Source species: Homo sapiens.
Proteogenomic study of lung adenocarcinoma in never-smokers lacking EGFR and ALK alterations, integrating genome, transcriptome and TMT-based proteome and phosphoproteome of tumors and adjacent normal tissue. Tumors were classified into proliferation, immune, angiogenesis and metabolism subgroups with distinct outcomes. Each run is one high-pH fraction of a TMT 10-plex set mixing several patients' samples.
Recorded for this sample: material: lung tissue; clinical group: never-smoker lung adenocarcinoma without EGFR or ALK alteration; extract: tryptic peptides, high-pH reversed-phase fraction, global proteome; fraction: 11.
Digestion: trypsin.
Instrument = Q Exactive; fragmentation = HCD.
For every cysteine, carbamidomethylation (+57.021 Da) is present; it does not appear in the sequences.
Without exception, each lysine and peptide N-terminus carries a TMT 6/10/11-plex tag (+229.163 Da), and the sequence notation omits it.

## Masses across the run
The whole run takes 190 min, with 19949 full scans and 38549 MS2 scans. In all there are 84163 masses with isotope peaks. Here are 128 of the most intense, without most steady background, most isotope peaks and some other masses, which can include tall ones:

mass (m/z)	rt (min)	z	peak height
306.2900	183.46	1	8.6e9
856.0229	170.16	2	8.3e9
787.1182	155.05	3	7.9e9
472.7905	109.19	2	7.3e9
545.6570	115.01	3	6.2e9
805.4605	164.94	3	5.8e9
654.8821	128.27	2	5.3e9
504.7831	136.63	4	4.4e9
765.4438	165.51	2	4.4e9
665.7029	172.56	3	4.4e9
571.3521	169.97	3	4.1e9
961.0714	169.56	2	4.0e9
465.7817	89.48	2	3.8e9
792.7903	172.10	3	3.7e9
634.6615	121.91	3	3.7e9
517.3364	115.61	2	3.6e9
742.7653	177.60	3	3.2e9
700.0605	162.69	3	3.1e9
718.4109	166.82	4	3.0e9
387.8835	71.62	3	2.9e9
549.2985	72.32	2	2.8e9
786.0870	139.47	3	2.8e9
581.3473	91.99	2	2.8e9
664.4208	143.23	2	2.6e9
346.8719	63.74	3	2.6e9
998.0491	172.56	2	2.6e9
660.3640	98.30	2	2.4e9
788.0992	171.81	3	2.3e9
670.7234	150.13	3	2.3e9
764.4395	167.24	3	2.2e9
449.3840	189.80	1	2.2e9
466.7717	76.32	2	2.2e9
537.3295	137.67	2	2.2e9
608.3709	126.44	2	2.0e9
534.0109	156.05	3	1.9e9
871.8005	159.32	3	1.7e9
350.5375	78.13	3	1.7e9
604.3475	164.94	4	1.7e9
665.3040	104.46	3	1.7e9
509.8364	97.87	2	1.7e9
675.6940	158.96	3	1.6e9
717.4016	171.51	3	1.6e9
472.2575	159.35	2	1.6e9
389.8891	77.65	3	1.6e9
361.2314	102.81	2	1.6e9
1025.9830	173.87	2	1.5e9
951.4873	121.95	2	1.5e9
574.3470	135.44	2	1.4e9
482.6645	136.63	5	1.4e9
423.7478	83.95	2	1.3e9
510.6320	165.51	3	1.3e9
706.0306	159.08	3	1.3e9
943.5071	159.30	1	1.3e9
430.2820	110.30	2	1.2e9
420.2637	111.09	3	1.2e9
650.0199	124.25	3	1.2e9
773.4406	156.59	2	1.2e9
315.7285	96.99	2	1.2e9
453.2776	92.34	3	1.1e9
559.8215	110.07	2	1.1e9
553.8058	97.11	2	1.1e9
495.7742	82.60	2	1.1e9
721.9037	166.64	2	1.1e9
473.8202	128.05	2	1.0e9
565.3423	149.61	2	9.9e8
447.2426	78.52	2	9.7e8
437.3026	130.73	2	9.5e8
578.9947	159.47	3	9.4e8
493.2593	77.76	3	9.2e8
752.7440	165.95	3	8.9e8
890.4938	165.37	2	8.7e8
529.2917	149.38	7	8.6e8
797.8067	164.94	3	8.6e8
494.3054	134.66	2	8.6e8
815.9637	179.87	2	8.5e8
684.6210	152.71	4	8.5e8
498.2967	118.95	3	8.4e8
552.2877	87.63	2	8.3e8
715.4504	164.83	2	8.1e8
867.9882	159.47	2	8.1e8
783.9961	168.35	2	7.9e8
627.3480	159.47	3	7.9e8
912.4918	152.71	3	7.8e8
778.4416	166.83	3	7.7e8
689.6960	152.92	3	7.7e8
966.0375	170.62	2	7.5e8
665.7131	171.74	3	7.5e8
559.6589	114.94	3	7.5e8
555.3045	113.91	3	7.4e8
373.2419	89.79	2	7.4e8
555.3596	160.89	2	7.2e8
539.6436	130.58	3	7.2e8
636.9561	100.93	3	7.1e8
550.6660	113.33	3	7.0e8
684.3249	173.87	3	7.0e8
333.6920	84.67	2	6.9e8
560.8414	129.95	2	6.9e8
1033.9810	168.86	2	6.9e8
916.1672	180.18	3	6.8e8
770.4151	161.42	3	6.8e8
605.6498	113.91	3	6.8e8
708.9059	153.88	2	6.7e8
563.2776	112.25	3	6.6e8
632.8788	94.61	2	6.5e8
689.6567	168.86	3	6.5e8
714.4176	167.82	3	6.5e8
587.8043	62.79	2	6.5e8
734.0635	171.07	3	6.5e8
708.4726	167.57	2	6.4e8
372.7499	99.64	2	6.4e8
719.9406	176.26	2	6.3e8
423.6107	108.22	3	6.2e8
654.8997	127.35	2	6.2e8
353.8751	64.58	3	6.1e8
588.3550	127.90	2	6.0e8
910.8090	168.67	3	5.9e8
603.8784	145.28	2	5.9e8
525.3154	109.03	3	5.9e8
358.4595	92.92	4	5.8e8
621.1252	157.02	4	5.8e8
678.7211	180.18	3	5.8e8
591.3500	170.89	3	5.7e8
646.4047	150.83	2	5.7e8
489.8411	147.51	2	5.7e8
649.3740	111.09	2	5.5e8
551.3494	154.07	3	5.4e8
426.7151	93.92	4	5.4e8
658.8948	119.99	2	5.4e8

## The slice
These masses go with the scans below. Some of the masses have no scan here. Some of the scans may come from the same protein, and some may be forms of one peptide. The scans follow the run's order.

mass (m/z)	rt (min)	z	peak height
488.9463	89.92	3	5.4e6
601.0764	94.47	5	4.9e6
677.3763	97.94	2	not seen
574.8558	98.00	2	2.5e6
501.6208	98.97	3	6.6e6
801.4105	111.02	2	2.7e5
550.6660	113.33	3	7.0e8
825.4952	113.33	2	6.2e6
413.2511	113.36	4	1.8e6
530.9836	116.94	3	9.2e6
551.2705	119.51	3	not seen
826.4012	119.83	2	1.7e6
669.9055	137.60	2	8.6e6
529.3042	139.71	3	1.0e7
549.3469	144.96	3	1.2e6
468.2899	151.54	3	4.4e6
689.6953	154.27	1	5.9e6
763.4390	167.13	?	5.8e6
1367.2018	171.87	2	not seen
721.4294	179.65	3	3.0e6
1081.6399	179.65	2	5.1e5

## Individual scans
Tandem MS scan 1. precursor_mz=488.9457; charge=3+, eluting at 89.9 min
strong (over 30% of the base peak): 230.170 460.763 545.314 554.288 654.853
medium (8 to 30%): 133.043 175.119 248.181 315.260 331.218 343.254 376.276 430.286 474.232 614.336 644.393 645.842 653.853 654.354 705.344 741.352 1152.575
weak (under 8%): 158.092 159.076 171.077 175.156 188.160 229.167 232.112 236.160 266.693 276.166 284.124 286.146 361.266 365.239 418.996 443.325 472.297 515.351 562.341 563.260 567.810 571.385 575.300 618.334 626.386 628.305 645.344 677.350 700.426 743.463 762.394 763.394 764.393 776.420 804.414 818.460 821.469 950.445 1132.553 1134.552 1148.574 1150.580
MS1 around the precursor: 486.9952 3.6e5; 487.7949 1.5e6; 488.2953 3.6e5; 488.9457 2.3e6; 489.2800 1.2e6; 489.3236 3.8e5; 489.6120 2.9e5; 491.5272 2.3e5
Matched peaks: 376.276 y1 +K | 266.693 y2^2+ +R | 460.763 y5^2+ +CVE | 567.810 y7^2+ +VD | 331.218 b1 +T | 430.286 b2 +V | 545.314 b3 +D | 705.344 b4 +C | 804.414 b5 +V | 515.351 y2-17 | 644.393 y3-17 | 743.463 y4-17 | 677.350 a4 | 776.420 a5 | 133.043 Imm-C(cam) | 230.170 intact tag
Leading candidate: TVDCVERK (almost certain, 99%)

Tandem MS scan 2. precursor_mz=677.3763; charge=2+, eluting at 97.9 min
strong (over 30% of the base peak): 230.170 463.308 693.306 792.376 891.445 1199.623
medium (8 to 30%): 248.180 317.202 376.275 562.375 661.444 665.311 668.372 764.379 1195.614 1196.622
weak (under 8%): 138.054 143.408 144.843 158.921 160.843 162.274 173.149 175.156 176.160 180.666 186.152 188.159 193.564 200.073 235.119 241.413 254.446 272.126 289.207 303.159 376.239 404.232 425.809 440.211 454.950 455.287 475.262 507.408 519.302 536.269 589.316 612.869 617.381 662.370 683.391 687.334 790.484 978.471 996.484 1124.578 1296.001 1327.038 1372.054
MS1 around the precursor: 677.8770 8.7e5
Matched peaks: 376.275 y1 +K | 463.308 y2 +S | 562.375 y3 +V | 661.444 y4 +V | 790.484 y5 +E | 317.202 b1 +S | 404.232 b2 +S | 693.306 b4 +CE | 792.376 b5 +V | 891.445 b6 +V | 978.471 b7 +S | 289.207 a1 | 376.239 a2 | 536.269 a3 | 665.311 a4 | 764.379 a5 | 668.372 parent-18^2+ | 230.170 intact tag
Leading candidate: SSCEVVSK (almost certain, 99%)

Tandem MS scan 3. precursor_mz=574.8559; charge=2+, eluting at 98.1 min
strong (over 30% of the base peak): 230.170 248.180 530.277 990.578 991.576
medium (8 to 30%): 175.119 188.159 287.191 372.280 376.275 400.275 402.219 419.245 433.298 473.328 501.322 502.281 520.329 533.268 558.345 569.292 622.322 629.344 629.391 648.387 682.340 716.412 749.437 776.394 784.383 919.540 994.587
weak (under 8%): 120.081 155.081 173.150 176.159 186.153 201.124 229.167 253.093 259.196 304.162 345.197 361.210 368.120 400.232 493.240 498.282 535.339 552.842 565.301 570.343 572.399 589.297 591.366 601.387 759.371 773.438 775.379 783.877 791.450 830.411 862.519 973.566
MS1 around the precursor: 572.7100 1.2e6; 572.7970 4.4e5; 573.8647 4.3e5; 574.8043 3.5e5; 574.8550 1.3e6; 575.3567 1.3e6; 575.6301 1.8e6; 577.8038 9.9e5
Matched peaks: 376.275 y1 +K | 433.298 y2 +G | 520.329 y3 +S | 591.366 y4 +A | 648.387 y5 +G | 749.437 y6 +T | 862.519 y7 +L | 287.191 b1 +G | 400.275 b2 +L | 501.322 b3 +T | 558.345 b4 +G | 716.412 b6 +AS | 773.438 b7 +G | 259.196 a1 | 372.280 a2 | 473.328 a3 | 230.170 intact tag
Leading candidate: GLTGASGK (almost certain, 99%)

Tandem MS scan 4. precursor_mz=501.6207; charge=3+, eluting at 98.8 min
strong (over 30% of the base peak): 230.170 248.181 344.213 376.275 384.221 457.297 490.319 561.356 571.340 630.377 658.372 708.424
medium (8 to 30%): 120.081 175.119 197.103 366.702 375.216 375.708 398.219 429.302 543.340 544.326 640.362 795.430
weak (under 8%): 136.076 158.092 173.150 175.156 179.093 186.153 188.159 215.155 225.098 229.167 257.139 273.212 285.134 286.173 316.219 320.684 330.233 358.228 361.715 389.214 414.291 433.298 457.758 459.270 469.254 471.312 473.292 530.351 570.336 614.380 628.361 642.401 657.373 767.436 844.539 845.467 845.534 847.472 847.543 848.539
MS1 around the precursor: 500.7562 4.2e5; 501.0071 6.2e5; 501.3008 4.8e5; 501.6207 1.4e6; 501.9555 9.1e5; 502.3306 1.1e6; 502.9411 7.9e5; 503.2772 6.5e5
Matched peaks: 376.275 y1 +K | 490.319 y2 +N | 561.356 y3 +A | 708.424 y4 +F | 344.213 b1 +N | 457.297 b2 +I | 571.340 b3 +N | 658.372 b4 +S | 795.430 b5 +H | 398.219 b5^2+ | 473.292 y2-17 | 544.326 y3-17 | 457.758 y6-18^2+ | 640.362 b4-18 | 389.214 b5-18^2+ | 316.219 a1 | 429.302 a2 | 543.340 a3 | 630.377 a4 | 767.436 a5 | 197.103 int(SH-28) | 225.098 int(SH) | 257.139 int(HF-28) | 285.134 int(HF) | 120.081 Imm-F | 230.170 intact tag
Leading candidate: NINSHFANK (almost certain, 99%)

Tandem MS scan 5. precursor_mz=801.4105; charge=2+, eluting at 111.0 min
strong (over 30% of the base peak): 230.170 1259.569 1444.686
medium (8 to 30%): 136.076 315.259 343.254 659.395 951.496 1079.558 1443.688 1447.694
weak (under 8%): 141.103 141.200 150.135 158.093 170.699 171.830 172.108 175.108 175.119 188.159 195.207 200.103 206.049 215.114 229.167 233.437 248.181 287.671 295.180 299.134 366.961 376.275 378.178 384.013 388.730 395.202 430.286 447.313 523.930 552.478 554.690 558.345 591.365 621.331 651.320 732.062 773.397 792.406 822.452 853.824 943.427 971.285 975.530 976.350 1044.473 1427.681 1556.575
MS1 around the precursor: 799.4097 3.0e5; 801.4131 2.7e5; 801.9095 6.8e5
Matched peaks: 175.119 y1 +R | 395.202 y3 +YG | 651.320 y5 +QQ | 943.427 y7 +YQ[Deamidated] | 1044.473 y8 +T | 1259.569 y10 +SQ | 343.254 b1 +I | 430.286 b2 +S | 558.345 b3 +Q | 659.395 b4 +T | 822.452 b5 +Y | 951.496 b6 +Q[Deamidated] | 1079.558 b7 +Q | 158.093 y1-17 | 215.114 y2-17 | 378.178 y3-17 | 315.259 a1 | 792.406 parent-18^2+ | 136.076 Imm-Y | 230.170 intact tag
Leading candidate: ISQTYQ[Deamidated]QQYGR (almost certain, 99%)

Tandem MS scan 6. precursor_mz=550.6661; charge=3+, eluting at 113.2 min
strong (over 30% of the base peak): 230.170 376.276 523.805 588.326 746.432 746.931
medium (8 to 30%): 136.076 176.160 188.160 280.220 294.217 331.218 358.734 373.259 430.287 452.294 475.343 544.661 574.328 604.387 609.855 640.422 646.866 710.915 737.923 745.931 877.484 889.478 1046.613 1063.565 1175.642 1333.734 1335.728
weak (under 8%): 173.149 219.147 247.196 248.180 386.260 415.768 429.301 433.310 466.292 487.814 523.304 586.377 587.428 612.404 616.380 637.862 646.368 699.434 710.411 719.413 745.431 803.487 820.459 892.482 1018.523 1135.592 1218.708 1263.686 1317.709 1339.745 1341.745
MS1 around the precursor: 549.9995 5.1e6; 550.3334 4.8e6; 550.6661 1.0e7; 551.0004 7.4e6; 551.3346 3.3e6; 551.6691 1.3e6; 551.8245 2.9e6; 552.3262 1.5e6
Matched peaks: 376.276 y1 +K | 475.343 y2 +V | 604.387 y3 +E | 719.413 y4 +D | 820.459 y5 +T | 877.484 y6 +G | 1063.565 y7 +W | 587.428 b1 +K | 294.217 b1^2+ | 415.768 b3^2+ +WG | 466.292 b4^2+ +T | 1046.613 b5 +D | 523.805 b5^2+ | 1175.642 b6 +E | 588.326 b6^2+ | 637.862 b7^2+ +V | 586.377 y3-18 | 544.661 parent-18^3+ | 230.170 intact tag
Leading candidate: KWGTDEVK (almost certain, 99%)

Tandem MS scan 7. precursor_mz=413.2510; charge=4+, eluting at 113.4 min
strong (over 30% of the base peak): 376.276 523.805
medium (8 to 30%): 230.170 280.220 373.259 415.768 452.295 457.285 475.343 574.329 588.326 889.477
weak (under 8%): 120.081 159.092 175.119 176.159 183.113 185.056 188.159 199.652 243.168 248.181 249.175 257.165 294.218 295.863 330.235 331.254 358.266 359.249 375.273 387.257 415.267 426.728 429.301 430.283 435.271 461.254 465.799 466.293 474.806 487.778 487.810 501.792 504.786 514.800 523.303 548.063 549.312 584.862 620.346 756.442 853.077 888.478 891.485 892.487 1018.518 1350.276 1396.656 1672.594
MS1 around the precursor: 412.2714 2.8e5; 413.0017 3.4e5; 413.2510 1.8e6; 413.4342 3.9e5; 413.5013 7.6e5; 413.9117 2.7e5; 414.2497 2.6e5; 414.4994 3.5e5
The same neutral mass as scan 6, at another charge and at about the same time. Recurring here: that scan's b1^2+, b3^2+, b4^2+, b5^2+, b6^2+, y1 and y2.
Matched peaks: 376.276 y1 +K | 475.343 y2 +V | 294.218 b1^2+ +K | 387.257 b2^2+ +W | 415.768 b3^2+ +G | 466.293 b4^2+ +T | 523.805 b5^2+ +D | 588.326 b6^2+ +E | 358.266 y1-18 | 359.249 y1-17 | 457.285 b4-18^2+ | 514.800 b5-18^2+ | 159.092 Imm-W | 230.170 intact tag
Leading candidate: KWGTDEVK (almost certain, 99%)

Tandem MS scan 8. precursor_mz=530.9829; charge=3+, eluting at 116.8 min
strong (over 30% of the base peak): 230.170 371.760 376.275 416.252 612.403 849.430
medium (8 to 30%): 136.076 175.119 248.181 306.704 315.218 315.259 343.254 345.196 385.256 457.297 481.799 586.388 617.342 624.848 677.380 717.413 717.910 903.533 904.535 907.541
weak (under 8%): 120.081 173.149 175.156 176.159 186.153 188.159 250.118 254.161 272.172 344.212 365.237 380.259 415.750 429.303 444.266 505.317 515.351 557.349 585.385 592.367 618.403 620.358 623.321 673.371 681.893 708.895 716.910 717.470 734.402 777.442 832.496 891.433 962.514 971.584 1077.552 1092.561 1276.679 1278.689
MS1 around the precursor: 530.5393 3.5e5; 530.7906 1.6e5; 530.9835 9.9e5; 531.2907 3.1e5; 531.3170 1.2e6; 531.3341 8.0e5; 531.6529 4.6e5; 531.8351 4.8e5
Matched peaks: 376.275 y1 +K | 315.218 y3^2+ +PR | 371.760 y4^2+ +I | 971.584 y7 +GGD | 624.848 y9^2+ +NY | 343.254 b1 +I | 457.297 b2 +N | 620.358 b3 +Y | 677.380 b4 +G | 734.402 b5 +G | 849.430 b6 +D | 962.514 b7 +I | 515.351 y2-17 | 612.403 y3-17 | 306.704 y3-17^2+ | 315.259 a1 | 429.303 a2 | 592.367 a3 | 254.161 int(PR) | 136.076 Imm-Y | 230.170 intact tag
Leading candidate: INYGGDIPRK (almost certain, 99%)

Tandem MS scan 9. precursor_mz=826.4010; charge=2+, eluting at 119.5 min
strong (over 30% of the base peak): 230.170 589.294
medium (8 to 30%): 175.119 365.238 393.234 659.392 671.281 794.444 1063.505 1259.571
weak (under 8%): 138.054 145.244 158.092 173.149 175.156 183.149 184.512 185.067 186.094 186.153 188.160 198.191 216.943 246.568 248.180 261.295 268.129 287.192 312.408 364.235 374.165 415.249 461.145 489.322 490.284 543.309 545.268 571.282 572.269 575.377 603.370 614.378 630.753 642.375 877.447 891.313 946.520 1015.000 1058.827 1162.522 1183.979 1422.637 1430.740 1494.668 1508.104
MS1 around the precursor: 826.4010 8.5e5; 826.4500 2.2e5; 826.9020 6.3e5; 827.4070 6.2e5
Matched peaks: 175.119 y1 +R | 589.294 y5 | 1162.522 y10 | 1259.571 y11 +P | 393.234 b1 +Y | 490.284 b2 +P | 603.370 b3 +L | 877.447 b5 +NC | 1063.505 b7 +AD | 158.092 y1-17 | 374.165 y3-17 | 571.282 y5-18 | 572.269 y5-17 | 365.238 a1 | 575.377 a3 | 461.145 int(NCAD) | 671.281 int(PLNCAD) | 230.170 intact tag
Leading candidate: YPLNCADPTSER (almost certain, 99%)

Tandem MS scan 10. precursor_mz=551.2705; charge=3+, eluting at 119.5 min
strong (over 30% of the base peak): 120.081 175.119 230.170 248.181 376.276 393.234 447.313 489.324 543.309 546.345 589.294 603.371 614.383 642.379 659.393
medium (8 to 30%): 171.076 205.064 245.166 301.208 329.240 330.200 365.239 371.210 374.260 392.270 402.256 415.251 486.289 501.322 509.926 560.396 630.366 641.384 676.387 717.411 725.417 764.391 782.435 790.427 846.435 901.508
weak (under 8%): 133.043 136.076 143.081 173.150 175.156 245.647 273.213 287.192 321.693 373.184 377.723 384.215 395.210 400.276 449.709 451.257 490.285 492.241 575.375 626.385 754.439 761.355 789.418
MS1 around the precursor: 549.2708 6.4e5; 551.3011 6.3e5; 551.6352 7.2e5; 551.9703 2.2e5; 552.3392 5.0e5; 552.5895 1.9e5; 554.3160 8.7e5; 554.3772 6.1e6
Same neutral mass as scan 9, at another charge and at about the same time. Shared peaks include scan 9's b1, b2, b3, y1 and y5.
Matched peaks: 175.119 y1 +R | 492.241 y4 +TSE | 589.294 y5 +P | 393.234 b1 +Y | 490.285 b2 +P | 603.371 b3 +L | 717.411 b4 +N | 373.184 y3-18 | 365.239 a1 | 575.375 a3 | 133.043 Imm-C(cam) | 136.076 Imm-Y | 230.170 intact tag
Leading candidate: YPLNCADPTSER (almost certain, 99%)

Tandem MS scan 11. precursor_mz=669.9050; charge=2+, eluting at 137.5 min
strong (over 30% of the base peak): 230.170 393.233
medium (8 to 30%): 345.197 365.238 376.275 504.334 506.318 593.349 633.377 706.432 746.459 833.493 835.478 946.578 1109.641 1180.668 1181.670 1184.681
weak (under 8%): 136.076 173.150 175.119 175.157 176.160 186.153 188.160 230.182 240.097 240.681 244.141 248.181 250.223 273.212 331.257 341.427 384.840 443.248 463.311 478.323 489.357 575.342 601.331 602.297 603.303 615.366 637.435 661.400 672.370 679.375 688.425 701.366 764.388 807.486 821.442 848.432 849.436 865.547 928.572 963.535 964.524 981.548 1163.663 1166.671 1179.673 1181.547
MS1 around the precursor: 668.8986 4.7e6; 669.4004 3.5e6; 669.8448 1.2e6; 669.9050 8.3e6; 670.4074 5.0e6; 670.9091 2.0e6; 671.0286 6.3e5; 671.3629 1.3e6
Matched peaks: 376.275 y1 +K | 504.334 y2 +Q | 633.377 y3 +E | 746.459 y4 +L | 833.493 y5 +S | 946.578 y6 +L | 393.233 b1 +Y | 506.318 b2 +L | 593.349 b3 +S | 706.432 b4 +L | 835.478 b5 +E | 963.535 b6 +Q | 615.366 y3-18 | 928.572 y6-18 | 575.342 b3-18 | 688.425 b4-18 | 365.238 a1 | 478.323 a2 | 807.486 a5 | 443.248 int(LSLE) | 136.076 Imm-Y | 230.170 intact tag
Leading candidate: YLSLEQK (almost certain, 99%)

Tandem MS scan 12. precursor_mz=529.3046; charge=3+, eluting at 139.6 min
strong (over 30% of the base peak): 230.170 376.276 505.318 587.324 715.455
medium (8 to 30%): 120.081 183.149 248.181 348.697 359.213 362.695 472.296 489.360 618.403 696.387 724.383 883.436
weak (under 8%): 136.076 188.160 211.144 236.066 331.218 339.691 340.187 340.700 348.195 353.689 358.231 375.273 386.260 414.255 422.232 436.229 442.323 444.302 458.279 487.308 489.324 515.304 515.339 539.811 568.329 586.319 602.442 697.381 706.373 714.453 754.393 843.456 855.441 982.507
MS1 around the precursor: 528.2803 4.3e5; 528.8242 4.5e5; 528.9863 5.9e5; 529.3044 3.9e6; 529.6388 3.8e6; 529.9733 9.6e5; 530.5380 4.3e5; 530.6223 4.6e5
Matched peaks: 376.276 y1 +K | 505.318 y2 +E | 618.403 y3 +L | 715.455 y4 +P | 358.231 y4^2+ | 359.213 b1 +E | 472.296 b2 +L | 587.324 b3 +D | 724.383 b4 +H | 362.695 b4^2+ | 436.229 b5^2+ +F | 487.308 y2-18 | 706.373 b4-18 | 353.689 b4-18^2+ | 331.218 a1 | 444.302 a2 | 696.387 a4 | 183.149 int(PL-28) | 211.144 int(PL) | 340.187 int(PLE) | 120.081 Imm-F | 230.170 intact tag
Leading candidate: ELDHFPLEK (almost certain, 99%)

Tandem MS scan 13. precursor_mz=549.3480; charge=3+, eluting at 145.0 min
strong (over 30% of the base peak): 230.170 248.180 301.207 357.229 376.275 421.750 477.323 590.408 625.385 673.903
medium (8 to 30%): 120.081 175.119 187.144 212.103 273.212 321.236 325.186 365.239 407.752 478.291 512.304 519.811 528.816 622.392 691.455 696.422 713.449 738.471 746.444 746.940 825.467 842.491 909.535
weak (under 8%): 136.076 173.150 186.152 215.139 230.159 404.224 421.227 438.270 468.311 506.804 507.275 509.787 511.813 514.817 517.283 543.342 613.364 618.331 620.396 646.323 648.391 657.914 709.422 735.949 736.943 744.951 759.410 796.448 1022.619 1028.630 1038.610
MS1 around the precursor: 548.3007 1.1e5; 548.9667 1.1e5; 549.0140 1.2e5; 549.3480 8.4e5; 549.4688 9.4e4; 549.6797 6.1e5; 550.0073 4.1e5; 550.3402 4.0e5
Matched peaks: 376.275 y1 +K | 477.323 y2 +T | 590.408 y3 +L | 691.455 y4 +T | 713.449 b4 | 357.229 b4^2+ | 842.491 b5 +E | 421.750 b5^2+ | 478.291 b6^2+ +L | 528.816 b7^2+ +T | 230.159 y2-18^2+ | 468.311 b2-17 | 696.422 b4-17 | 825.467 b5-17 | 1038.610 b7-18 | 519.811 b7-18^2+ | 543.342 parent-18^3+ | 187.144 int(LT-28) | 215.139 int(LT) | 230.170 intact tag
Leading candidate: RVLDELTLTK (almost certain, 99%)

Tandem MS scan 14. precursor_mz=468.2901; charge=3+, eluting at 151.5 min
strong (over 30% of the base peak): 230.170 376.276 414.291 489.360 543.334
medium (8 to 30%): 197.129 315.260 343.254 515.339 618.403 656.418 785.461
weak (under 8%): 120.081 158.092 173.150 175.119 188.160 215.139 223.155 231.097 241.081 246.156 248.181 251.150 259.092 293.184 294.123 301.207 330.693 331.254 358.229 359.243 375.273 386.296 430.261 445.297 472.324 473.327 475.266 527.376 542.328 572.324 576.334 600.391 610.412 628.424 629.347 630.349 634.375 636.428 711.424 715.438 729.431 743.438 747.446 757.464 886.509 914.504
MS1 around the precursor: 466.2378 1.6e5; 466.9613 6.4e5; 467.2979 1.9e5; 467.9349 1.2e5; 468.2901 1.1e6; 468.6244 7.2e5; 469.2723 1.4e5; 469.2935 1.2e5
Matched peaks: 376.276 y1 +K | 489.360 y2 +I | 618.403 y3 +E | 747.446 y4 +E | 343.254 b1 +L | 414.291 b2 +A | 543.334 b3 +E | 656.418 b4 +I | 785.461 b5 +E | 914.504 b6 +E | 600.391 y3-18 | 729.431 y4-18 | 315.260 a1 | 386.296 a2 | 515.339 a3 | 757.464 a5 | 886.509 a6 | 231.097 int(EE-28) | 241.081 int(EE-18) | 259.092 int(EE) | 230.170 intact tag
Leading candidate: LAEIEEIK (almost certain, 99%)
Likely also present: IALTDNALIAR, charge 3, m/z 467.29; its peaks: 175.119 y1 | 246.156 y2 | 359.243 y3 | 472.324 y4 | 527.376 b3 | 628.424 b4

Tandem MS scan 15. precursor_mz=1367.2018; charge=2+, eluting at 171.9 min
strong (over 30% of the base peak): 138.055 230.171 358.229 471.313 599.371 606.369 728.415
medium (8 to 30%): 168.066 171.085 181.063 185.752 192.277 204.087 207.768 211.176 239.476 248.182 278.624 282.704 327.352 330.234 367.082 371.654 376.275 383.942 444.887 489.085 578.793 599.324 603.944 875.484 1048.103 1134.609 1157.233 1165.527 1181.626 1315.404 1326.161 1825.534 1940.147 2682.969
Matched peaks: 376.275 y1 +K | 606.369 y3 +TE | 358.229 b1 +Q | 471.313 b2 +L | 599.371 b3 +Q | 728.415 b4 +E | 875.484 b5 +F | 1134.609 b8 +STA | 330.234 a1 | 230.171 intact tag
Leading candidate: QLQEFSTAIEEYNCALTEK picked at isotope +1 (highly likely, 90%)

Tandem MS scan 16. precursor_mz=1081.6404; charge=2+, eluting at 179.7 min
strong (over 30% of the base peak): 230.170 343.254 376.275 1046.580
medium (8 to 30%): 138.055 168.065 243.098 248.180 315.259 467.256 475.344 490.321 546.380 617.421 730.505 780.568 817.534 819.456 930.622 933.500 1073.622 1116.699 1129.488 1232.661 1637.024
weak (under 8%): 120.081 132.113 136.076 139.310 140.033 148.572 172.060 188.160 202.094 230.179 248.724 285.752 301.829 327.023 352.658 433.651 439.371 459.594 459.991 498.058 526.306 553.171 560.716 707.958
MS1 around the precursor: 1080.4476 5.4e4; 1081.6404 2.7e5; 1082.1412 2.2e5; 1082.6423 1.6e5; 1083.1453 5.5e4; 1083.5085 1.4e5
Matched peaks: 376.275 y1 +K | 475.344 y2 +V | 546.380 y3 +A | 617.421 y4 +A | 730.505 y5 +L | 817.534 y6 +S | 930.622 y7 +I | 1116.699 y8 +W | 343.254 b1 +I | 490.321 b2 +F | 819.456 b5 +NTN | 933.500 b6 +N | 1046.580 b7 +L | 1232.661 b8 +W | 315.259 a1 | 120.081 Imm-F | 230.170 intact tag
Leading candidate: IFNTNNLWISLAAVK (almost certain, 99%)

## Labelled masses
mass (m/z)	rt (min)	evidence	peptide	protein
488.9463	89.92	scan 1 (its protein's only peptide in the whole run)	TVDCVERK	PHLDA1 (rests on one peptide)
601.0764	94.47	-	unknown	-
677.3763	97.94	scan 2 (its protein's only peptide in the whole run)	SSCEVVSK	HACE1 (rests on one peptide)
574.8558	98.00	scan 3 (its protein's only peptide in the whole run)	GLTGASGK	TMT1B (rests on one peptide)
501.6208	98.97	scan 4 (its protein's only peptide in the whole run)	NINSHFANK	ZW10 (rests on one peptide)
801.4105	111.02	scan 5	ISQTYQ[Deamidated]QQYGR	ANXA4
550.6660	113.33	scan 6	KWGTDEVK	ANXA4
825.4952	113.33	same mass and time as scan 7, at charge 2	KWGTDEVK	ANXA4
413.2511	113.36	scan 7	KWGTDEVK	ANXA4
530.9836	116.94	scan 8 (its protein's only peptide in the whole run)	INYGGDIPRK	SEC14L2 (rests on one peptide)
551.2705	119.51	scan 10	YPLNCADPTSER	PTPN11
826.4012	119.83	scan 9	YPLNCADPTSER	PTPN11
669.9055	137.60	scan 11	YLSLEQK	EEA1
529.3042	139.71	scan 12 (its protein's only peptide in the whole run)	ELDHFPLEK	FECH (rests on one peptide)
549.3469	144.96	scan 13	RVLDELTLTK	KRT10 (or a close relative), a contaminant
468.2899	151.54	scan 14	LAEIEEIK	EEA1
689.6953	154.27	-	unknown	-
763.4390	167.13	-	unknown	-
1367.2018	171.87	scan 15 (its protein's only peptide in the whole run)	QLQEFSTAIEEYNCALTEK picked at isotope +1	ZW10 (rests on one peptide)
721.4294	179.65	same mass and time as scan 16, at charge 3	IFNTNNLWISLAAVK	UGP2
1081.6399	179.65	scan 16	IFNTNNLWISLAAVK	UGP2

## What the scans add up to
- Scans 4 and 15: 2 peptides of Centromere/kinetochore protein zw10 homolog (ZW10, O43264). These scans cover residues 111-129 and 394-402 of its 779 residues.
- Scans 5, 6 and 7: 2 peptides of Annexin A4 (ANXA4, P09525). These scans cover residues 124-134 and 185-192 of its 319 residues.
- Scans 11 and 14: 2 peptides of Early endosome antigen 1 (EEA1, Q15075). These scans cover residues 718-724 and 1126-1133 of its 1411 residues.